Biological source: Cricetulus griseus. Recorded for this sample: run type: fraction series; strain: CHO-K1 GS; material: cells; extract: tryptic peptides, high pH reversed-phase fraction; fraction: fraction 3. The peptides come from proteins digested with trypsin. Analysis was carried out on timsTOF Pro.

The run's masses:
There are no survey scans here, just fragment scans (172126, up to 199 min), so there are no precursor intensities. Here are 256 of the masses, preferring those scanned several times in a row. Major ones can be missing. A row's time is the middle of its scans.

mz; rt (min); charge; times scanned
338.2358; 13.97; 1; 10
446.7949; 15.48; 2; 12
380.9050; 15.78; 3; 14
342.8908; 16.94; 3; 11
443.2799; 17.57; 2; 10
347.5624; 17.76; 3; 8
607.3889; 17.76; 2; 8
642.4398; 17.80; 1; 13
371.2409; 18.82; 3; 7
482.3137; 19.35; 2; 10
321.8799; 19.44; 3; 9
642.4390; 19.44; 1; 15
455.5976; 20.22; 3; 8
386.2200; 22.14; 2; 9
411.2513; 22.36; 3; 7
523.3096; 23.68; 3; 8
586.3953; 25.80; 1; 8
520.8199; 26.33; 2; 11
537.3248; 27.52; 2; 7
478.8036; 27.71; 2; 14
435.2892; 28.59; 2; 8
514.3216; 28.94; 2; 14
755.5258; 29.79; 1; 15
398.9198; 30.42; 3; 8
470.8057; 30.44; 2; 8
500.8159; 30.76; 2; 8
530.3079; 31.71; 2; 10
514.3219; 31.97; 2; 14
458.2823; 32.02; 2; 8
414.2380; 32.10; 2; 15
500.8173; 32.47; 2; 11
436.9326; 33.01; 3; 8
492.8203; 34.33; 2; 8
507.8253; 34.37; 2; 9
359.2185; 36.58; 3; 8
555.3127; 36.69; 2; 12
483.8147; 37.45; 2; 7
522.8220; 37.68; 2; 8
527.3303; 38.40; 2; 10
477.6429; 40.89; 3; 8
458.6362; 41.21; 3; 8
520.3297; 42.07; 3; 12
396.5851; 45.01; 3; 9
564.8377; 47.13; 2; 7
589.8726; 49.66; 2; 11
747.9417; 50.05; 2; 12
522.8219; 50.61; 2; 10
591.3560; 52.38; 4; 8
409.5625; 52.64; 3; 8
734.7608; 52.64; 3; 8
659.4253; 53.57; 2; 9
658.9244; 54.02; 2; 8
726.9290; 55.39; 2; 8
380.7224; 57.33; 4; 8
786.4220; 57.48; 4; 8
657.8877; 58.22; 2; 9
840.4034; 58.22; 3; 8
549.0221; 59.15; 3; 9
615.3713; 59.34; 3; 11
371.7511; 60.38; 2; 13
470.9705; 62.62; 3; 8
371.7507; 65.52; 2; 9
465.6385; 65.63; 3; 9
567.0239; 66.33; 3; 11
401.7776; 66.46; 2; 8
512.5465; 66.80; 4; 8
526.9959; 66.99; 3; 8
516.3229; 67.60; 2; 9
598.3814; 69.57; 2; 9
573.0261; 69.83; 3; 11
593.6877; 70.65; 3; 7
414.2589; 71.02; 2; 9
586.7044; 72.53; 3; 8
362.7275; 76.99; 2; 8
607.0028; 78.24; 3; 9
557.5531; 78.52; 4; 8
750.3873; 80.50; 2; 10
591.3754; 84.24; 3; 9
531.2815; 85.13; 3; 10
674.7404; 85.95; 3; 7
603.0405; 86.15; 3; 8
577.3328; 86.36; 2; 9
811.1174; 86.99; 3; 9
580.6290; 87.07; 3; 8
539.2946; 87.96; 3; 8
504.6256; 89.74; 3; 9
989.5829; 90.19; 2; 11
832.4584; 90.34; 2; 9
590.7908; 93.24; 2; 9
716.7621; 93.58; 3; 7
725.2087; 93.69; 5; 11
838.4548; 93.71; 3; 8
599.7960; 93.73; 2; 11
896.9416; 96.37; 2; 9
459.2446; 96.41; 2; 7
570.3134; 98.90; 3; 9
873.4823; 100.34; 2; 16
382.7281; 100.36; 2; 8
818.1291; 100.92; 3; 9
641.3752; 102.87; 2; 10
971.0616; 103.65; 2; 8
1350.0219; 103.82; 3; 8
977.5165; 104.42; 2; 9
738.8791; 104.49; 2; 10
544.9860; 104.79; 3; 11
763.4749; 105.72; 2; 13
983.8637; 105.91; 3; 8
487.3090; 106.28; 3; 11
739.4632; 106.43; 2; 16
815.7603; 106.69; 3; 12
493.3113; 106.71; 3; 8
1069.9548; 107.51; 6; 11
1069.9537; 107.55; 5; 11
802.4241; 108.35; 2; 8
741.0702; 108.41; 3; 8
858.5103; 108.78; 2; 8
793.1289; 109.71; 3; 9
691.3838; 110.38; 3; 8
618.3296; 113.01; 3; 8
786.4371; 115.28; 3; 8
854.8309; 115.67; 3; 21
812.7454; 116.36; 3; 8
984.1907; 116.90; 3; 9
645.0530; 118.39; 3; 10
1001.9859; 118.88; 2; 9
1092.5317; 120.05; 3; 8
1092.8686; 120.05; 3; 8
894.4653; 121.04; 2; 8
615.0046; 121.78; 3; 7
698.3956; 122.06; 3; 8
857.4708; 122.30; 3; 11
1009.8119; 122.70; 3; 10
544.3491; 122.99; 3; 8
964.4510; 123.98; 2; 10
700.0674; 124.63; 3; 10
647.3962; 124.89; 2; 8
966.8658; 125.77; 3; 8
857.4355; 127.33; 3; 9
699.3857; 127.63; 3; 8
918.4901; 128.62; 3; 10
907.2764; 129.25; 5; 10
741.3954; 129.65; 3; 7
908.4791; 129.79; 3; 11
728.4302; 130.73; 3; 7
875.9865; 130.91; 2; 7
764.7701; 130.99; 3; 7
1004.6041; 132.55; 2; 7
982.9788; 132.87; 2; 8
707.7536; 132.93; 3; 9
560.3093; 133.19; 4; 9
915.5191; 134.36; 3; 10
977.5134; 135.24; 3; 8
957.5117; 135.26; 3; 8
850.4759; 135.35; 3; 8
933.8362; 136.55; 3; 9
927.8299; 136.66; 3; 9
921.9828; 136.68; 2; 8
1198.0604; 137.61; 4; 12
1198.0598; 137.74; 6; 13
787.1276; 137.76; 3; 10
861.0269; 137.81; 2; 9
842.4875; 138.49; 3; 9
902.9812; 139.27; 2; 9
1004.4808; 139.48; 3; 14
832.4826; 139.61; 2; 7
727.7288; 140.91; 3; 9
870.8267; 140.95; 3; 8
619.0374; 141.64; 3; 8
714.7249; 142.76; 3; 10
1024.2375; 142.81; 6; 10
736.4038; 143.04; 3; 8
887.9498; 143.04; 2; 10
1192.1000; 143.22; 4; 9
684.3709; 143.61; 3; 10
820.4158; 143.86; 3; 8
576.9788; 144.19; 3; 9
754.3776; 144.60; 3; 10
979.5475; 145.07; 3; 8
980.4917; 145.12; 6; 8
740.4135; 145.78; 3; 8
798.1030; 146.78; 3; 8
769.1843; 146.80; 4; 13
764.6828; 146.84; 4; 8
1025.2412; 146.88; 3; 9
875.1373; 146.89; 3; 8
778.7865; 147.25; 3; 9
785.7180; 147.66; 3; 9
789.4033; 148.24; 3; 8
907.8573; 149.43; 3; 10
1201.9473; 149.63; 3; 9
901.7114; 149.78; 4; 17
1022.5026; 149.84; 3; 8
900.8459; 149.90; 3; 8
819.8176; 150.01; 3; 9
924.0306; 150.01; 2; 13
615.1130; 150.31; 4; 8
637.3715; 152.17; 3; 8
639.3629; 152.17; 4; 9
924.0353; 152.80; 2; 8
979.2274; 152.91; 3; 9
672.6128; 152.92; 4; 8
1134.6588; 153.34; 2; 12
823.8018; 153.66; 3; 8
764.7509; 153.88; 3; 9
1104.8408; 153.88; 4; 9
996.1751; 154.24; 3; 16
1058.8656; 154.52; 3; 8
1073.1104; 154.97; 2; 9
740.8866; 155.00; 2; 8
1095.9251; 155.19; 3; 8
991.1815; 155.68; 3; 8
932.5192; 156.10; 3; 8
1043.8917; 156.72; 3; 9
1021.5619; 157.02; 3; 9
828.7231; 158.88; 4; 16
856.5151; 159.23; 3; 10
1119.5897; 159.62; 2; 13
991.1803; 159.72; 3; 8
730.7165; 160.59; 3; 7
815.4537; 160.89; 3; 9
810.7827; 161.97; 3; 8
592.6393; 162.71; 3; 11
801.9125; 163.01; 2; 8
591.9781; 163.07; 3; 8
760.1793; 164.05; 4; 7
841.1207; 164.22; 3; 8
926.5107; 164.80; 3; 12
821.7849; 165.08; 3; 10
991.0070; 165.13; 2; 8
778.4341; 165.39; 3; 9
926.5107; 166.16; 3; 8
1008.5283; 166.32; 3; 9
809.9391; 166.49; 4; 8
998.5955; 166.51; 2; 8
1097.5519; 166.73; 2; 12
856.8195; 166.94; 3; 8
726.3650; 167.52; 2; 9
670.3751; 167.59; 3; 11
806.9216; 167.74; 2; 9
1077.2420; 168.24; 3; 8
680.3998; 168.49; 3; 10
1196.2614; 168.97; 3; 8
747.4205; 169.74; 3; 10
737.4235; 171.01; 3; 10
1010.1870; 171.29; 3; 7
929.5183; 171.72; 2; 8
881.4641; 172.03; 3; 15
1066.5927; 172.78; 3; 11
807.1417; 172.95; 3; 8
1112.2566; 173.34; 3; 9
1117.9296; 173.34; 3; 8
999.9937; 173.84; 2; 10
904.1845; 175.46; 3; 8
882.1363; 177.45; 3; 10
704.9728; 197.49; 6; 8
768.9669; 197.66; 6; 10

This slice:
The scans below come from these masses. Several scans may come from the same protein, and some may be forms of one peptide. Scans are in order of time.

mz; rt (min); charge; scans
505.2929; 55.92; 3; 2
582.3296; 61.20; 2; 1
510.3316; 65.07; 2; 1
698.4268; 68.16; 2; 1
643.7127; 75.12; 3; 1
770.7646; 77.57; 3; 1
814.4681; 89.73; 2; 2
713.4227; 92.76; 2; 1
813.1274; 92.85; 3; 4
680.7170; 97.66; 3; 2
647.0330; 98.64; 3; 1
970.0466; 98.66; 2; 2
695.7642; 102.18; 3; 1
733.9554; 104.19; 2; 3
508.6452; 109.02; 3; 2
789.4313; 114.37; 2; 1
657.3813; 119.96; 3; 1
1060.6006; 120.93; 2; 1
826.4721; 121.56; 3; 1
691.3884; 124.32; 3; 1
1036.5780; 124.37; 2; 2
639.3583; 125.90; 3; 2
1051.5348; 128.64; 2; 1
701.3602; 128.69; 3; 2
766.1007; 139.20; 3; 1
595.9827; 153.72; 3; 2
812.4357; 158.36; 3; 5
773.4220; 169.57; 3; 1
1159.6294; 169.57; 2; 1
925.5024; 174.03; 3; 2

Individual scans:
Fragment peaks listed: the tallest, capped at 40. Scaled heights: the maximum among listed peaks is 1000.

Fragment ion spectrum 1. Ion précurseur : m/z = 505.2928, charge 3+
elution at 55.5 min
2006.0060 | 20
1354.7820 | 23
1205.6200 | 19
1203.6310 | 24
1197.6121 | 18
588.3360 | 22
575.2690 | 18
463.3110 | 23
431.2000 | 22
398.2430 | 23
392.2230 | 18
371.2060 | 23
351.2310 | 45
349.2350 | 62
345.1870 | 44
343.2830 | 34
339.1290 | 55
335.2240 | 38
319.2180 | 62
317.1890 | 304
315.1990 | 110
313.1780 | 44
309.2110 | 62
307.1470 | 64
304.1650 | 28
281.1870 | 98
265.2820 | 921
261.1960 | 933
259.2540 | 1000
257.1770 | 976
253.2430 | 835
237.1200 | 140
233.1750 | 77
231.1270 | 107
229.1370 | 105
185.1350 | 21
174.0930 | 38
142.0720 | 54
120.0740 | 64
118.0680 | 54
Candidate: [TMTpro]-K[TMTpro]ASWEER
Confidence in the match: 0.60
Alternatives: none found
Ions assigned:
304.17	y2

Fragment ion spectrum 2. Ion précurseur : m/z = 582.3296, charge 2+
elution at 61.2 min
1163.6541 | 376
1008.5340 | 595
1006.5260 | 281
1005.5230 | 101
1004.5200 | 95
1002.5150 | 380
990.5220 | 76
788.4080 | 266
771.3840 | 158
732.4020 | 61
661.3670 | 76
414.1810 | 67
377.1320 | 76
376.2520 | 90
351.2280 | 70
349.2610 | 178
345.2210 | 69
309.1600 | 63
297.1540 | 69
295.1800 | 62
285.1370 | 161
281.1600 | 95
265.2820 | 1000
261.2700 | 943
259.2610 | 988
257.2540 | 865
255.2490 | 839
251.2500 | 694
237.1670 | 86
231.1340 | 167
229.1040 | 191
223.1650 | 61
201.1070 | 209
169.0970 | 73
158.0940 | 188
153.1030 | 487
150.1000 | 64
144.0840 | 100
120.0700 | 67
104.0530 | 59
Candidate: [TMTpro]-APMGAGISR
Confidence in the match: 0.90
Alternatives: none found
Ions assigned:
104.05	imm(M)
158.09	y1-NH3
376.25	b1
661.37	b4
732.40	b5
771.38	y8-NH3
788.41	y8
1163.65	p

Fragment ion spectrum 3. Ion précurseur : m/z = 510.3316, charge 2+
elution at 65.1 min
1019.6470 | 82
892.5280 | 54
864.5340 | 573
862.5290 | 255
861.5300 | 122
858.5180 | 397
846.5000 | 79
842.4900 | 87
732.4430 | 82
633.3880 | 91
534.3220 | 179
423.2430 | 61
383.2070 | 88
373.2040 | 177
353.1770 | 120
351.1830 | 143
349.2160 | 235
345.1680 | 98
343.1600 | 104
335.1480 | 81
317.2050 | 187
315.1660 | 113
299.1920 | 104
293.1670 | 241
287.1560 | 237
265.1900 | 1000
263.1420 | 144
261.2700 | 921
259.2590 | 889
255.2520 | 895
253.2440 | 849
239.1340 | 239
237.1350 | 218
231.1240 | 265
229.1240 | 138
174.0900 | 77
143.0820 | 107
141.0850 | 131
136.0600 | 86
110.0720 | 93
Candidate: [TMTpro]-AASVVIR
Confidence in the match: 0.35
Alternatives: none found
Ions assigned:
534.32	b3
633.39	b4
732.44	b5
1019.65	p

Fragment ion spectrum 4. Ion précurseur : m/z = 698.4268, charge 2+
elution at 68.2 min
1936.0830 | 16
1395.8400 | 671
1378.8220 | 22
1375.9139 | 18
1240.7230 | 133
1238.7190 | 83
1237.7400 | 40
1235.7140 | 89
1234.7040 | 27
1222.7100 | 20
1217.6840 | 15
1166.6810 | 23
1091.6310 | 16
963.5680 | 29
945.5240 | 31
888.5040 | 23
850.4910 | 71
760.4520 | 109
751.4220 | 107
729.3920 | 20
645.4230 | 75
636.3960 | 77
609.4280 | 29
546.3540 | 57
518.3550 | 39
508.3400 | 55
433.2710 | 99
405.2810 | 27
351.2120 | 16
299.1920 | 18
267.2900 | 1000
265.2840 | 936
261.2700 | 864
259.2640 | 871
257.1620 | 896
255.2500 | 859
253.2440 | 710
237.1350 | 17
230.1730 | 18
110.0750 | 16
Candidate: [TMTpro]-QLVDQGK[TMTpro]
Confidence in the match: 0.90
Alternatives: none found
Ions assigned:
405.28	a1
433.27	b1
508.34	y2
518.36	a2
546.35	b2
636.40	y3
645.42	b3
751.42	y4
760.45	b4
850.49	y5
888.50	b5
945.52	b6
963.57	y6
1395.84	p

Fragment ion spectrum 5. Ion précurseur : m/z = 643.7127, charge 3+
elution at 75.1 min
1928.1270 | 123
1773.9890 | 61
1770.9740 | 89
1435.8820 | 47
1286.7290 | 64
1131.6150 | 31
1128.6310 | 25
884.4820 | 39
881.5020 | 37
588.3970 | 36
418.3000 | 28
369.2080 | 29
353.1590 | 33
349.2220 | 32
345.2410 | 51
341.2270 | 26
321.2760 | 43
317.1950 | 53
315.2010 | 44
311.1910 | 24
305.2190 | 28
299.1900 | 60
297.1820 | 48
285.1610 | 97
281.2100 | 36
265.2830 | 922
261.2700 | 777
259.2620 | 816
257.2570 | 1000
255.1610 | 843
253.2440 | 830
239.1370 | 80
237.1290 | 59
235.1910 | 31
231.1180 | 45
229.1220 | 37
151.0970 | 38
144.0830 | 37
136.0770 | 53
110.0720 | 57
Candidate: [TMTpro]-LTGRGGGGGTVVGAPRGR
Confidence in the match: 0.35
Alternatives: none found
Ions assigned:
418.30	b1

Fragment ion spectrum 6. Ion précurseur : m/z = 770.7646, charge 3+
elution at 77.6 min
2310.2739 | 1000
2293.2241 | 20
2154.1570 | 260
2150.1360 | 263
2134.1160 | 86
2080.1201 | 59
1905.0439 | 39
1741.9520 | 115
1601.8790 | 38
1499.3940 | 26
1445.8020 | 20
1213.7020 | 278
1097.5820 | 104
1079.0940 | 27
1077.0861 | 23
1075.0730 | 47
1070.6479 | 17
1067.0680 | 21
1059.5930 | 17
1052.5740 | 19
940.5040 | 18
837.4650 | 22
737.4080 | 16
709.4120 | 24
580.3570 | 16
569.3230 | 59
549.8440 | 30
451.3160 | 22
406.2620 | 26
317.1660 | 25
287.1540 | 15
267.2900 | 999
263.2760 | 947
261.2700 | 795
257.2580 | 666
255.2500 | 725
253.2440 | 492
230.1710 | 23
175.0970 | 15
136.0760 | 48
Candidate: [TMTpro]-TYPK[TMTpro]DPYQEEK[TMTpro]
Confidence in the match: 0.90
Alternatives: none found
Ions assigned:
136.08	imm(Y)
406.26	b1
451.32	y1
549.84	b4++
569.32	b2
580.36	y2
709.41	y3
737.41	b7++
837.47	y4
1097.58	y6
1213.70	b5
1601.88	b8
1741.95	y9
1905.04	y10
2310.27	p

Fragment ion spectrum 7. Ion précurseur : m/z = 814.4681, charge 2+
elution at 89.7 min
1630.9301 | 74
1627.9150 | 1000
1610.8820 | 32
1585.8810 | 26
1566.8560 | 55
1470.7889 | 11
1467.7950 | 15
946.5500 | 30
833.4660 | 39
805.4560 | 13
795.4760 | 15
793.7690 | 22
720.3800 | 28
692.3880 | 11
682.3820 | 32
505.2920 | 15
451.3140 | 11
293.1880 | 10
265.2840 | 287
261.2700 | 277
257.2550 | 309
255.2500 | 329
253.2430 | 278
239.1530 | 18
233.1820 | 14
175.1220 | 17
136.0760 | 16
Candidate: [TMTpro]-AESQLLAC[Carbamidomethyl]K[TMTpro]
Confidence in the match: 0.90
Alternatives: none found
Ions assigned:
451.31	y1
505.29	b2
682.38	y3
692.39	a4
720.38	b4
795.48	y4
805.46	p-H2O++
833.47	b5
946.55	b6

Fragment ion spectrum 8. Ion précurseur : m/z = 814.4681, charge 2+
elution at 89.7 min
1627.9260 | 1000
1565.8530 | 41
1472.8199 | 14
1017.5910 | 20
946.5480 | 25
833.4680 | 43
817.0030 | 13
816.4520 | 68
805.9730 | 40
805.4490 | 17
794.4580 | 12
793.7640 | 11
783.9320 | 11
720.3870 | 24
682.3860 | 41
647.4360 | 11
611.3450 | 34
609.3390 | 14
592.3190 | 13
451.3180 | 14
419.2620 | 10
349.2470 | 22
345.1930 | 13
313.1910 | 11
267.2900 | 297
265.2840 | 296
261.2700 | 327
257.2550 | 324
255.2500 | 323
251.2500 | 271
Same precursor as scan 7 and at about the same time. Shared peaks include scan 7's b4, b5, b6, y1 and y3.
Candidate: [TMTpro]-AESQLLAC[Carbamidomethyl]K[TMTpro]
Confidence in the match: 0.90
Alternatives: none found
Ions assigned:
451.32	y1
592.32	b3
611.35	y2
682.39	y3
720.39	b4
805.45	p-H2O++
816.45	b5-NH3
833.47	b5
946.55	b6
1017.59	b7
1627.93	p

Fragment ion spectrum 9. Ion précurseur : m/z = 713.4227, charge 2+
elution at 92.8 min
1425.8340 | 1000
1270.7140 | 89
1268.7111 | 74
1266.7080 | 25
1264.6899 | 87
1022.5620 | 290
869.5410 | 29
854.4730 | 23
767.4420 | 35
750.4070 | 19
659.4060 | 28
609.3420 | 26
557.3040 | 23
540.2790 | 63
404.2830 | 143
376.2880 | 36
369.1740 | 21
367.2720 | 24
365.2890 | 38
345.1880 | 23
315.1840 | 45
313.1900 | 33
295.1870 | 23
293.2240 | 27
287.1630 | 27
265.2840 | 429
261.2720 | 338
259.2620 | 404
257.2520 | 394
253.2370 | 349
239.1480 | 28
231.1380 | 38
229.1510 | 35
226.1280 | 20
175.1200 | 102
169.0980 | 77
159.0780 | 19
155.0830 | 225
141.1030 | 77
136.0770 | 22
Candidate: [TMTpro]-VPASPLPGVER
Confidence in the match: 0.99
Alternatives: none found
Ions assigned:
175.12	y1
376.29	a1
404.28	b1
540.28	y5-NH3
557.30	y5
659.41	b4
767.44	y7
854.47	y8
869.54	b6
1022.56	y10
1425.83	p

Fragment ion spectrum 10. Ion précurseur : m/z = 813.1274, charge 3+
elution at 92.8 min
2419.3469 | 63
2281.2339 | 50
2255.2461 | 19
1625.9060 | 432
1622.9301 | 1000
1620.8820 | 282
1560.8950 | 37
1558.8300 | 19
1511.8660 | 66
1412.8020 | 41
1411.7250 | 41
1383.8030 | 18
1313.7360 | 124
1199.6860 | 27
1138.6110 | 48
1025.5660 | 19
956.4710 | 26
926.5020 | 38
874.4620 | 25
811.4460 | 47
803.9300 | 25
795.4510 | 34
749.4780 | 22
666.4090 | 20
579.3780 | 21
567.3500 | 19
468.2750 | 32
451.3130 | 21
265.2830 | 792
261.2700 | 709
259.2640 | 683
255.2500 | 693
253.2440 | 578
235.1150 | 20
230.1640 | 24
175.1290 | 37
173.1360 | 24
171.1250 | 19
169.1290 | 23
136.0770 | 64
Candidate: [TMTpro]-K[TMTpro]TETMNVVMETNK[TMTpro]
Confidence in the match: 0.90
Alternatives: none found
Ions assigned:
451.31	y1
666.41	y3
795.45	y4
926.50	y5
1025.57	y6
1199.69	b5
1313.74	b6
1412.80	b7
1511.87	b8
1625.91	b9-NH3

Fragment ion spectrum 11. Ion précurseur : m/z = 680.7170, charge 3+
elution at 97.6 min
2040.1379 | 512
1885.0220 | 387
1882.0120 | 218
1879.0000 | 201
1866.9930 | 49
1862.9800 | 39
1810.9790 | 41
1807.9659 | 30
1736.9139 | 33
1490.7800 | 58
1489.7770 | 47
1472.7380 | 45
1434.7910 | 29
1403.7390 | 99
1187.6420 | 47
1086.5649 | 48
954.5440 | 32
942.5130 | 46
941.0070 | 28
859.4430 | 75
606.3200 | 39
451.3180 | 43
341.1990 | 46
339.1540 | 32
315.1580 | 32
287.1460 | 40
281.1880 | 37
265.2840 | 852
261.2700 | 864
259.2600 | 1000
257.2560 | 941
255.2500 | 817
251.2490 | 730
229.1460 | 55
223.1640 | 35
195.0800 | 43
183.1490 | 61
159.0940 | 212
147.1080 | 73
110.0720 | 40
Candidate: [TMTpro]-WDRNPLTSESVK[TMTpro]
Confidence in the match: 0.90
Alternatives: none found
Ions assigned:
159.09	imm(W)
451.32	y1
606.32	b2
859.44	b4-NH3
954.54	y6
1187.64	b7
1403.74	b9
1472.74	b10-H2O
1490.78	b10
2040.14	p

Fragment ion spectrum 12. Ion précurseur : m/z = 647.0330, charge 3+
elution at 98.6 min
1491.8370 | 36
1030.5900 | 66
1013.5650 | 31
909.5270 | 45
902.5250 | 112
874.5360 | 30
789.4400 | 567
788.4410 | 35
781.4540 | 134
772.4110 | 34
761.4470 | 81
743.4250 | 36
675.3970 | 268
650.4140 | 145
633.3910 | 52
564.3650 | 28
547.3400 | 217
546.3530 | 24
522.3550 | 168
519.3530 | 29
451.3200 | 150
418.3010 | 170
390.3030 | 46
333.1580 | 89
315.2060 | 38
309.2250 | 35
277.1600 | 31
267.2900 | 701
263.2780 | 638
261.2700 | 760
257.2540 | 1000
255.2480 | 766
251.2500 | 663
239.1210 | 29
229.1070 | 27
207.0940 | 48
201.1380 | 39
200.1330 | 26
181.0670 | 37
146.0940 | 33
Candidate: [TMTpro]-LEQNLQQMQAK[TMTpro]
Confidence in the match: 0.99
Alternatives: none found
Ions assigned:
390.30	a1
418.30	b1
451.32	y1
519.35	a2
522.36	y2
547.34	b2
633.39	y3-NH3
650.41	y3
675.40	b3
761.45	a4
772.41	b4-NH3
781.45	y4
789.44	b4
874.54	a5
902.53	b5
1013.57	b6-NH3
1030.59	b6

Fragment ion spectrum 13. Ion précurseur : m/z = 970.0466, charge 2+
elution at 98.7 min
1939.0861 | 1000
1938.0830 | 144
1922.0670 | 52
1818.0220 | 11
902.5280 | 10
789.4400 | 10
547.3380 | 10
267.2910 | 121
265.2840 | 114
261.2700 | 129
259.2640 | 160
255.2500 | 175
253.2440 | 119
Same neutral mass as scan 12, in a different charge state and at about the same time. The peaks in common include that scan's b2, b4 and b5.
Candidate: [TMTpro]-LEQNLQQMQAK[TMTpro]
Confidence in the match: 0.90
Alternatives: none found
Ions assigned:
547.34	b2
789.44	b4
902.53	b5
1939.09	p

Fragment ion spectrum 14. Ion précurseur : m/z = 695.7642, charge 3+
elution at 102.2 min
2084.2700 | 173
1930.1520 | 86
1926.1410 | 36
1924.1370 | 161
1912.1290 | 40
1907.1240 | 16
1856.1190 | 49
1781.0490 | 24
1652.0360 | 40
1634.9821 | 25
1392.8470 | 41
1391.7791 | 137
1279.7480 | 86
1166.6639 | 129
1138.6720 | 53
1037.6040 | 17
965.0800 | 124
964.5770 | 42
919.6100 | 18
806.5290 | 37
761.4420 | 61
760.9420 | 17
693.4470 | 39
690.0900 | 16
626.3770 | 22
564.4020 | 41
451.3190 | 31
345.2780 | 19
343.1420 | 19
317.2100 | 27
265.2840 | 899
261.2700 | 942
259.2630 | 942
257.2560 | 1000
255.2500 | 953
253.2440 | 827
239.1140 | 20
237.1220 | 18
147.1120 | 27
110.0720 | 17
Candidate: [TMTpro]-EK[TMTpro]GNEILELK[TMTpro]
Confidence in the match: 0.90
Alternatives: none found
Ions assigned:
451.32	y1
564.40	y2
690.09	p-NH3+++
693.45	y3
761.44	b8++
806.53	y4
919.61	y5
1138.67	a5
1166.66	b5
1279.75	b6
1392.85	b7
1652.04	y9

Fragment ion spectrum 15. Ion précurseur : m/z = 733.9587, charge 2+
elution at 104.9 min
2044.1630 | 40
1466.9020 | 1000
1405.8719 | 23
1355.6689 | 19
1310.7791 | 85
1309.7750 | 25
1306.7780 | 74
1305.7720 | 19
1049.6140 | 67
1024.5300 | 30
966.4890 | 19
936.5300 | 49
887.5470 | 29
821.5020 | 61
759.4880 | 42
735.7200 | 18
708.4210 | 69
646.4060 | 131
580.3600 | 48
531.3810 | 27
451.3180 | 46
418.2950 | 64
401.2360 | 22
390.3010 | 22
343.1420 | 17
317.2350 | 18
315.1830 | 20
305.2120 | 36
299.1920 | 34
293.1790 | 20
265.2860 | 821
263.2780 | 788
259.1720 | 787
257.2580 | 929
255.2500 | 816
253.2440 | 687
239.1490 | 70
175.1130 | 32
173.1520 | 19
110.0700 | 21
Candidate: [TMTpro]-LLDIQEK[TMTpro]
Confidence in the match: 0.65
Alternatives: [TMTpro]-IIDIQEK[TMTpro] 0.25
Ions assigned, assuming the first:
305.21	intact tag
390.30	a1
418.30	b1
451.32	y1
531.38	b2
580.36	y2
646.41	b3
708.42	y3
759.49	b4
821.50	y4
887.55	b5
936.53	y5
1049.61	y6
1466.90	p

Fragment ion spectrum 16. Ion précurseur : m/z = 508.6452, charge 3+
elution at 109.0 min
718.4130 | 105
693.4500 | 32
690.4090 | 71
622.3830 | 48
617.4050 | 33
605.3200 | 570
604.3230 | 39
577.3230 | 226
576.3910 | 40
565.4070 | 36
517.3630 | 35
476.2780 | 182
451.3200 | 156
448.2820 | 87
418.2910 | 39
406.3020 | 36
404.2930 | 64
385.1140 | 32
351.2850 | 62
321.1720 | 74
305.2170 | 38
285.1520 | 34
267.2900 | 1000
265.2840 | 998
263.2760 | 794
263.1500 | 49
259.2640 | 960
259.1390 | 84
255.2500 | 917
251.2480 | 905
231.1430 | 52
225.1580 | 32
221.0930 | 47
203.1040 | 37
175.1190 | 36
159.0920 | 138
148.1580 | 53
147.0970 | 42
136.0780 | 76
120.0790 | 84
Against scan 14, this peptide measures about 561.36 Da lighter. Recurring here: that scan's y1 and y3. Shifted by that mass: scan 14's b5 to 605.32 (b3 here).
Candidate: [TMTpro]-GNEILELK[TMTpro]
Confidence in the match: 0.95
Alternatives: none found
Ions assigned:
305.22	intact tag
448.28	a2
451.32	y1
476.28	b2
577.32	a3
605.32	b3
690.41	a4
693.45	y3
718.41	b4

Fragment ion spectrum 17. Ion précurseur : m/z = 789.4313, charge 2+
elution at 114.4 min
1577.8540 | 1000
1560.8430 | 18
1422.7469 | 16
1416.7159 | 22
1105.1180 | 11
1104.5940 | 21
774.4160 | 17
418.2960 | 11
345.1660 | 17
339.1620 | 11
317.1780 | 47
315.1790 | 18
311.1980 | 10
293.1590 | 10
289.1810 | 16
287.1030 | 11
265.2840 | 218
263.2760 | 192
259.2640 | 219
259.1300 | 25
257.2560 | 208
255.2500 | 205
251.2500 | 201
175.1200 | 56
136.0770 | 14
Candidate: [TMTpro]-LEQETAQWLR
Confidence in the match: 0.90
Alternatives: none found
Ions assigned:
175.12	y1
418.30	b1
774.42	y6
1104.59	b7
1577.85	p

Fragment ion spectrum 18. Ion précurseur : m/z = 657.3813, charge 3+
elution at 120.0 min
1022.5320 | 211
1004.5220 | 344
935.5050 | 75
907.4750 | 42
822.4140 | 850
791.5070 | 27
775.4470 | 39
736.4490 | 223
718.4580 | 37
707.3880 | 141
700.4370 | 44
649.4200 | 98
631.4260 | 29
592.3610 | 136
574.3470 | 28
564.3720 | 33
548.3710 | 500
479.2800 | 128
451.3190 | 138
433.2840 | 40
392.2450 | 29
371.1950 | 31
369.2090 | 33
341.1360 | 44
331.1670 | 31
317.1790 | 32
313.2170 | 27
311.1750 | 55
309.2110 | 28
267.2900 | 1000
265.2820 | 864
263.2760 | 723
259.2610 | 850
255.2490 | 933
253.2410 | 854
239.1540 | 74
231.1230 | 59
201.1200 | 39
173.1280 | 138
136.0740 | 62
Candidate: [TMTpro]-SSLDDISLVSTPK[TMTpro]
Confidence in the match: 0.99
Alternatives: none found
Ions assigned:
392.25	b1
451.32	y1
479.28	b2
548.37	y2
564.37	a3
574.35	b3-H2O
592.36	b3
649.42	y3
707.39	b4
736.45	y4
822.41	b5
935.51	b6
1004.52	b7-H2O
1022.53	b7

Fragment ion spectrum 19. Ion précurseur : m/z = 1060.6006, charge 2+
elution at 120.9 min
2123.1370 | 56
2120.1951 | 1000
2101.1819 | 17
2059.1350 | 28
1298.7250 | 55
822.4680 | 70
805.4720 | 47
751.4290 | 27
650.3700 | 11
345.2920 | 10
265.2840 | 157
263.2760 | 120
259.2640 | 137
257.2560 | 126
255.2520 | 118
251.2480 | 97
Candidate: [TMTpro]-AFDLAPPEAVPEQK[TMTpro]
Confidence in the match: 0.60
Alternatives: none found
Ions assigned:
751.43	b4
805.47	y4
822.47	b5
1298.73	y9
2120.20	p

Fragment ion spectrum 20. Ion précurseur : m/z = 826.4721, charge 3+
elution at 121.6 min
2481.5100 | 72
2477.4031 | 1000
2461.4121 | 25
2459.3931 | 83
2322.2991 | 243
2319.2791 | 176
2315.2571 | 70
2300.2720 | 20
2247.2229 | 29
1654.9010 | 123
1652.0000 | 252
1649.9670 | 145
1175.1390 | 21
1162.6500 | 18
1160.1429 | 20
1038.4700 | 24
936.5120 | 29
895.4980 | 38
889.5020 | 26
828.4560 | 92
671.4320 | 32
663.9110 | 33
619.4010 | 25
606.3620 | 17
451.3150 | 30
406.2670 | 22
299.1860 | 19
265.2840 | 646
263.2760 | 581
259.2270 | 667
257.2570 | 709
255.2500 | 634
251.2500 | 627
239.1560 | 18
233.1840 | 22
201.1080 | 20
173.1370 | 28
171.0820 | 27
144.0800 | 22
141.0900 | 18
Candidate: [TMTpro]-AMVTSLEDSLNK[TMTpro]EK[TMTpro]
Confidence in the match: 0.60
Alternatives: none found
Ions assigned:
451.32	y1
606.36	b3
663.91	y6++
889.50	b6-H2O
2477.40	p

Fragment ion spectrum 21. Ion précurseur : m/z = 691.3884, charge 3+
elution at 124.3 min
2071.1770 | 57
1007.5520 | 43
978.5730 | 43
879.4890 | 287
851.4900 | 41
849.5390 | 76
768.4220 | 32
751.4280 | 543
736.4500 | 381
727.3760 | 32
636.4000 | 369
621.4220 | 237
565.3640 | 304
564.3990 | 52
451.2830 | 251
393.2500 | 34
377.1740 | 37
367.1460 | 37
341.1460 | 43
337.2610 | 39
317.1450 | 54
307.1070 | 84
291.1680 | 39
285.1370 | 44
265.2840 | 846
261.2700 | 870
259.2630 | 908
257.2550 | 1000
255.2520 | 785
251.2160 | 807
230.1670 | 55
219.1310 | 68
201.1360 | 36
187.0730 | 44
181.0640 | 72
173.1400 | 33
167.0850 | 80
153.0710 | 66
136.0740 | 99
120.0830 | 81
Candidate: [TMTpro]-FLADQQSEIDGLK[TMTpro]
Confidence in the match: 0.99
Alternatives: none found
Ions assigned:
564.40	y2
565.36	b2
621.42	y3
636.40	b3
736.45	y4
751.43	b4
849.54	y5
851.49	a5
879.49	b5
978.57	y6
1007.55	b6

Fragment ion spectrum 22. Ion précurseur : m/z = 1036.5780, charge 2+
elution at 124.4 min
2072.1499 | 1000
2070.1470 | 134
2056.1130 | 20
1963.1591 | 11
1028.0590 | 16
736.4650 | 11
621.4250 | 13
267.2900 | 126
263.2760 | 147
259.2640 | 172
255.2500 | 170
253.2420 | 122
Candidate: [TMTpro]-FLADQQSEIDGLK[TMTpro]
Confidence in the match: 0.60
Alternatives: none found
Ions assigned:
621.43	y3
736.47	y4
1028.06	p-NH3++
2072.15	p

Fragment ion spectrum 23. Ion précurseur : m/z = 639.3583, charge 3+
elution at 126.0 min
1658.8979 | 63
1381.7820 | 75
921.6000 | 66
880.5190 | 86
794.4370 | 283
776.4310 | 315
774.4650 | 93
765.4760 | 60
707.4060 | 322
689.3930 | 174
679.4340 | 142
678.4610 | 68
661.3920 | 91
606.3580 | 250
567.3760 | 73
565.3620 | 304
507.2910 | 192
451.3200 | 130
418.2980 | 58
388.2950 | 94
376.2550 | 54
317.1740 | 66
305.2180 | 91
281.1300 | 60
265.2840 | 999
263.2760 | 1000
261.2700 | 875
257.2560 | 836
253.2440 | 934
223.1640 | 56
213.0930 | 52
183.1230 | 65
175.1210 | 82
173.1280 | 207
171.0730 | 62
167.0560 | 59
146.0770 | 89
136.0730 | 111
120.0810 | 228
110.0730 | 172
Candidate: [TMTpro]-AMVTSLEDSLNK[TMTpro]
Confidence in the match: 0.99
Alternatives: none found
Ions assigned:
376.26	b1
451.32	y1
507.29	b2
565.36	y2
606.36	b3
689.39	b4-H2O
707.41	b4
765.48	y4
776.43	b5-H2O
794.44	b5

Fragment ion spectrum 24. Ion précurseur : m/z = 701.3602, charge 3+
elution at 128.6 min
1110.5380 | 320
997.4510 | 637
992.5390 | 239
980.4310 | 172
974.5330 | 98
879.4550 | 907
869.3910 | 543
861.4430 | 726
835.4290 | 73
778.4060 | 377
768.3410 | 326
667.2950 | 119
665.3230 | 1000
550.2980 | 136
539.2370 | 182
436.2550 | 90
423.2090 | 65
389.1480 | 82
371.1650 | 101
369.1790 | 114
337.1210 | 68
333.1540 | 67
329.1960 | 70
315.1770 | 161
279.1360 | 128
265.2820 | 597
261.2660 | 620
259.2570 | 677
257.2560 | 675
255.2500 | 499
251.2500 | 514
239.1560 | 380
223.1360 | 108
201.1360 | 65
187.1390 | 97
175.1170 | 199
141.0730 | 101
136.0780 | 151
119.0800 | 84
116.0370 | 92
Candidate: [TMTpro]-MNDLTIIQTTQGFC[Carbamidomethyl]R
Confidence in the match: 0.99
Alternatives: none found
Ions assigned:
175.12	y1
333.15	int. QGF
436.26	b1
539.24	y4
550.30	b2
665.32	b3
667.30	y5
768.34	y6
778.41	b4
861.44	b5-H2O
869.39	y7
879.46	b5
974.53	b6-H2O
980.43	y8-NH3
992.54	b6
997.45	y8
1110.54	y9

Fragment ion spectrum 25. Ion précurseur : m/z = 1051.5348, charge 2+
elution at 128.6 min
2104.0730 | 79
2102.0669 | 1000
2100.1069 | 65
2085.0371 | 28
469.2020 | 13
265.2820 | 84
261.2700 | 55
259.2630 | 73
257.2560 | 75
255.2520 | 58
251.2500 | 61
Candidate: [TMTpro]-MNDLTIIQTTQGFC[Carbamidomethyl]R
Confidence in the match: 0.60
Alternatives: none found
Ions assigned:
2102.07	p

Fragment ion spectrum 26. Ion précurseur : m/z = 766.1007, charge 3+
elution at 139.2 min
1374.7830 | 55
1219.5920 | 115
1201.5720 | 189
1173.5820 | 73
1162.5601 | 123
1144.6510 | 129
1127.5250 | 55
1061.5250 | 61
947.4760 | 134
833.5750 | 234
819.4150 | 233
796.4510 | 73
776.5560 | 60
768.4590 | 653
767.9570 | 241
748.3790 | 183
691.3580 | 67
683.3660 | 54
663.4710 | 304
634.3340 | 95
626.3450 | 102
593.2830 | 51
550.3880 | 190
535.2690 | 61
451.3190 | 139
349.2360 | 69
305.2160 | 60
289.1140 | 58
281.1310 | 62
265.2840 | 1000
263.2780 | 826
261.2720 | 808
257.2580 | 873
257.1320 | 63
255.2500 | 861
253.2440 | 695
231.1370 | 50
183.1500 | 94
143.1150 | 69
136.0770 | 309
Candidate: [TMTpro]-DDVGGAQNTGMLGILVK[TMTpro]
Confidence in the match: 0.99
Alternatives: none found
Ions assigned:
305.22	intact tag
451.32	y1
535.27	b2
550.39	y2
634.33	b3
663.47	y3
691.36	b4
748.38	b5
776.56	y4
819.42	b6
833.58	y5
947.48	b7
1061.53	b8
1162.56	b9
1201.57	b10-H2O
1219.59	b10

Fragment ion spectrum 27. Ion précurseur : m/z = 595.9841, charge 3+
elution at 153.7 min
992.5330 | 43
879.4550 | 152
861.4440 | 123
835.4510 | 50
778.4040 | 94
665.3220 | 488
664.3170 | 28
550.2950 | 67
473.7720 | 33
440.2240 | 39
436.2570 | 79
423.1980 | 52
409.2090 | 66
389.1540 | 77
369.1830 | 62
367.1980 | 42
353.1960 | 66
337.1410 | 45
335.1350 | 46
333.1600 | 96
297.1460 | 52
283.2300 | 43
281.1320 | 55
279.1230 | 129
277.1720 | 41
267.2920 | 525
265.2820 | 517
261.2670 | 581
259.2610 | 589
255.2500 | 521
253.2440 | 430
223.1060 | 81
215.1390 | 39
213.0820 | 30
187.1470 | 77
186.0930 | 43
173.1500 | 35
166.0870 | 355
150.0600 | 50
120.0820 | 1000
Relative to scan 24, this peptide measures about 316.13 Da lighter. Shared peaks include scan 24's b1, b2, b3, b4, b5 and b6. Shifted by that mass: scan 24's y4 to 223.11 (y2 here).
Candidate: [TMTpro]-MNDLTIIQTTQGF
Confidence in the match: 0.99
Alternatives: none found
Ions assigned:
120.08	imm(F)
166.09	y1
223.11	y2
436.26	b1
550.30	b2
665.32	b3
778.40	b4
861.44	b5-H2O
879.46	b5
992.53	b6

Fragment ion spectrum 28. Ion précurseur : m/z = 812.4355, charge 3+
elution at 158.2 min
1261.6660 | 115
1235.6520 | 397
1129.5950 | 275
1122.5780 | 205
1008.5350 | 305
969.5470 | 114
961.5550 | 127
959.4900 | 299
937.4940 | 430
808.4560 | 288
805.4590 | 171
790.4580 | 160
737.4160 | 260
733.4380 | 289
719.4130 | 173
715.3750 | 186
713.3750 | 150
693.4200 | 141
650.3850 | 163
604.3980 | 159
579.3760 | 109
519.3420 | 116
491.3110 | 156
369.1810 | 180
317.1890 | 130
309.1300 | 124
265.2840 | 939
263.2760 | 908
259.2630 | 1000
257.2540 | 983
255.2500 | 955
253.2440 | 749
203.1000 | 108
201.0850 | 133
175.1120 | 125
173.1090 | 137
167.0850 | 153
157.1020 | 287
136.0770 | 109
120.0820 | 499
Candidate: [TMTpro]-TLMSAEANLAGLFPPSEVQR
Confidence in the match: 0.99
Alternatives: none found
Ions assigned:
120.08	imm(F)
519.34	b2
650.39	b3
715.38	y6
719.41	b4-H2O
737.42	b4
790.46	b5-H2O
808.46	b5
937.49	b6
959.49	y8
1008.54	b7
1122.58	b8
1129.60	y10
1235.65	b9

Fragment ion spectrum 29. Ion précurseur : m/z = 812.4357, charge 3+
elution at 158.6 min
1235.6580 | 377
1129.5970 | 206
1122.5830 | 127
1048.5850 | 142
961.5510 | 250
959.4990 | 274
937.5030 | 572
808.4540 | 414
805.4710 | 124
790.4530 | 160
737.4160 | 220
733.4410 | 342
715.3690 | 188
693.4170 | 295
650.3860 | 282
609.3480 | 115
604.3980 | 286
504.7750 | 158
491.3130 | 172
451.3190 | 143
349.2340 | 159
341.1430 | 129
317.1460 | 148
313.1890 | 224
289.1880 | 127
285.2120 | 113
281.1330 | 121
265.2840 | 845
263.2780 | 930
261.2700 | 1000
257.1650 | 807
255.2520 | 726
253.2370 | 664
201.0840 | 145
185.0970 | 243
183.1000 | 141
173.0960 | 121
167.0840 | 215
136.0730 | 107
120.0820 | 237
Same precursor as scan 28 and at about the same time. The peaks in common include that scan's b4, b5, b6, b8, b9, y6, y8 and y10.
Candidate: [TMTpro]-TLMSAEANLAGLFPPSEVQR
Confidence in the match: 0.90
Alternatives: none found
Ions assigned:
120.08	imm(F)
650.39	b3
715.37	y6
737.42	b4
808.45	b5
937.50	b6
959.50	y8
1122.58	b8
1129.60	y10
1235.66	b9

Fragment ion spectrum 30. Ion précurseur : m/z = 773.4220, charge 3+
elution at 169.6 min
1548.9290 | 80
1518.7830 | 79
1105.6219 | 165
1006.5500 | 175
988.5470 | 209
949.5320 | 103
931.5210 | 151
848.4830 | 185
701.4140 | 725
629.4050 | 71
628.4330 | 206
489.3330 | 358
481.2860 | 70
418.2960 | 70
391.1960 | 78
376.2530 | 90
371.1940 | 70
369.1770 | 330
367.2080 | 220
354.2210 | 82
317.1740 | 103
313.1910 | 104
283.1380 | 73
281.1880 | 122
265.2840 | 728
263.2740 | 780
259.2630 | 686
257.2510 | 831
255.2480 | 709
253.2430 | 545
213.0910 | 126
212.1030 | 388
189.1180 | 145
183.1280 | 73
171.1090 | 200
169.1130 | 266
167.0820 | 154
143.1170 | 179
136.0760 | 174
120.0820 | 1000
Candidate: [TMTpro]-ALPDFTGVQTSDPNAVVIGL
Confidence in the match: 0.90
Alternatives: none found
Ions assigned:
120.08	imm(F)
283.14	int. PNA
376.25	b1
489.33	b2
701.41	b4
848.48	b5
931.52	b6-H2O
949.53	b6
988.55	b7-H2O
1006.55	b7
1105.62	b8
1518.78	b12-H2O

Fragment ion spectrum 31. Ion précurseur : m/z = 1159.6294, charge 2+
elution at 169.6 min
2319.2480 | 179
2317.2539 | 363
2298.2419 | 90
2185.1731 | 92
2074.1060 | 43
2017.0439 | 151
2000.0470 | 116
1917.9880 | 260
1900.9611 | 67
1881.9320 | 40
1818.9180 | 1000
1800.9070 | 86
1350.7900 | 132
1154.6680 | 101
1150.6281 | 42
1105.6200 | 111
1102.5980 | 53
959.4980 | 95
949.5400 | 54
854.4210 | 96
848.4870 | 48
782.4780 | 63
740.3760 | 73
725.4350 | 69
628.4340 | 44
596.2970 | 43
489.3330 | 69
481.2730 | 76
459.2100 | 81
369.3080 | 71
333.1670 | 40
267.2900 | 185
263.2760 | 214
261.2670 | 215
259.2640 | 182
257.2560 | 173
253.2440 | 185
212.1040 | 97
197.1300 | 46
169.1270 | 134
Same neutral mass as scan 30, in a different charge state and at about the same time. The peaks in common include scan 30's b2, b5, b6 and b8.
Candidate: [TMTpro]-ALPDFTGVQTSDPNAVVIGL
Confidence in the match: 0.90
Alternatives: none found
Ions assigned:
481.27	int. PNAVV
489.33	b2
782.48	y8
848.49	b5
949.54	b6
1105.62	b8
1150.63	p-H2O++
1800.91	b15-H2O
1818.92	b15
1900.96	b16-NH3
1917.99	b16
2000.05	b17-NH3
2017.04	b17

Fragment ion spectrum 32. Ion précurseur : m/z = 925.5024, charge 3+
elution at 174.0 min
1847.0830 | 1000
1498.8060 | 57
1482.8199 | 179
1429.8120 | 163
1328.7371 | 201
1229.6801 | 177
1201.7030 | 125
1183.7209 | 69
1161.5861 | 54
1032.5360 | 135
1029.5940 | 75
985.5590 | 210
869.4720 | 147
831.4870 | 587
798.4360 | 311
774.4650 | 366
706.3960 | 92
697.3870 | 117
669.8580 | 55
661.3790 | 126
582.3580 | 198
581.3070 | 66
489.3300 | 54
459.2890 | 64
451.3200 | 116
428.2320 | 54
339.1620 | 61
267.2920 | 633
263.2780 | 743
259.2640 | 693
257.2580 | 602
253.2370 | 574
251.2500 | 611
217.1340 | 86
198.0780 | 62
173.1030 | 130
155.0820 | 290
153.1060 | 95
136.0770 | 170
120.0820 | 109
Candidate: [TMTpro]-DGLALGPGPFVTALEYATDMK[TMTpro]
Confidence in the match: 0.99
Alternatives: none found
Ions assigned:
120.08	imm(F)
136.08	imm(Y)
451.32	y1
582.36	y2
661.38	b4
697.39	y3
774.47	b5
798.44	y4
831.49	b6
869.47	y5
985.56	b8
1032.54	y6
1161.59	y7
1229.68	b10
1328.74	b11
1429.81	b12
1482.82	b13-H2O

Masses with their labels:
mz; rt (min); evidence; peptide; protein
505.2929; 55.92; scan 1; [TMTpro]-K[TMTpro]ASWEER (uncertain); Tpr, if the peptide is right
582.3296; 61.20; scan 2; [TMTpro]-APMGAGISR; Pgm2
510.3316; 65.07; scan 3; [TMTpro]-AASVVIR (only a guess); Hdhd2, if the peptide is right
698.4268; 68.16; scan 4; [TMTpro]-QLVDQGK[TMTpro]; Pgm2
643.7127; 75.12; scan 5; [TMTpro]-LTGRGGGGGTVVGAPRGR (only a guess); -
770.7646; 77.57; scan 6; [TMTpro]-TYPK[TMTpro]DPYQEEK[TMTpro]; Acp2
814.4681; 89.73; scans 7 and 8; [TMTpro]-AESQLLAC[Carbamidomethyl]K[TMTpro]; Tpr
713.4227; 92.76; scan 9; [TMTpro]-VPASPLPGVER; Mark2
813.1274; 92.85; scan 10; [TMTpro]-K[TMTpro]TETMNVVMETNK[TMTpro]; Tpr
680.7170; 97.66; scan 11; [TMTpro]-WDRNPLTSESVK[TMTpro]; Pgm2
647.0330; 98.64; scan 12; [TMTpro]-LEQNLQQMQAK[TMTpro]; Tpr
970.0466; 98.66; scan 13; [TMTpro]-LEQNLQQMQAK[TMTpro]; Tpr
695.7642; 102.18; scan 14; [TMTpro]-EK[TMTpro]GNEILELK[TMTpro]; Tpr
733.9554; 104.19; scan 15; [TMTpro]-LLDIQEK[TMTpro] (I or L uncertain); Tpr
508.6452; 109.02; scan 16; [TMTpro]-GNEILELK[TMTpro]; Tpr
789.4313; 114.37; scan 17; [TMTpro]-LEQETAQWLR; Pgm2
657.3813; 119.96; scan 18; [TMTpro]-SSLDDISLVSTPK[TMTpro]; Tpr
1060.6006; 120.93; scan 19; [TMTpro]-AFDLAPPEAVPEQK[TMTpro] (uncertain); Pgm2, if the peptide is right
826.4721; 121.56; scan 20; [TMTpro]-AMVTSLEDSLNK[TMTpro]EK[TMTpro] (uncertain); Tpr, if the peptide is right
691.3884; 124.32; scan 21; [TMTpro]-FLADQQSEIDGLK[TMTpro]; Tpr
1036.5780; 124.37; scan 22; [TMTpro]-FLADQQSEIDGLK[TMTpro] (uncertain); Tpr, if the peptide is right
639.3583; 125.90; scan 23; [TMTpro]-AMVTSLEDSLNK[TMTpro]; Tpr
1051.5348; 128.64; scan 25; [TMTpro]-MNDLTIIQTTQGFC[Carbamidomethyl]R (uncertain); Pgm2, if the peptide is right
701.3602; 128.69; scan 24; [TMTpro]-MNDLTIIQTTQGFC[Carbamidomethyl]R; Pgm2
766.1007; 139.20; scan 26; [TMTpro]-DDVGGAQNTGMLGILVK[TMTpro]; Hdhd2
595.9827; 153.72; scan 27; [TMTpro]-MNDLTIIQTTQGF; Pgm2
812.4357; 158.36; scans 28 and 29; [TMTpro]-TLMSAEANLAGLFPPSEVQR; Acp2
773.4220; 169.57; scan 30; [TMTpro]-ALPDFTGVQTSDPNAVVIGL; Hdhd2
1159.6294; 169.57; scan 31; [TMTpro]-ALPDFTGVQTSDPNAVVIGL; Hdhd2
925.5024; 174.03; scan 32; [TMTpro]-DGLALGPGPFVTALEYATDMK[TMTpro]; Hdhd2

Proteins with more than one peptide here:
- Scans 2, 4, 11, 17, 24 and 27: 6 peptides of Phosphoglucomutase-2 (Pgm2, G3IFE7). These scans cover residues 23-44, 72-95 and 419-425 of its 620 residues. Scans 19 and 25 may belong here too.
- Scans 6, 28 and 29: 2 peptides of Lysosomal acid phosphatase (Acp2, G3GYK2). These scans cover residues 50-60 and 110-129 of its 423 residues.
- Scans 7, 8, 10, 12, 13, 14, 15, 16, 18, 21 and 23: 9 peptides of Nucleoprotein TPR (Tpr, A0A8C2MUJ2). These scans cover residues 98-110, 284-293, 701-713, 1037-1048, 1190-1198, 1335-1347, 1356-1366 and 1491-1497 of its 2431 residues. Scans 1, 20 and 22 may belong here too.
- Scans 26, 30, 31 and 32: 3 peptides of Haloacid dehalogenase-like hydrolase domain-containing protein 2 (Hdhd2, A0A8C2QET3). These scans cover residues 98-117, 153-173 and 208-224 of its 259 residues. Scan 3 may belong here too.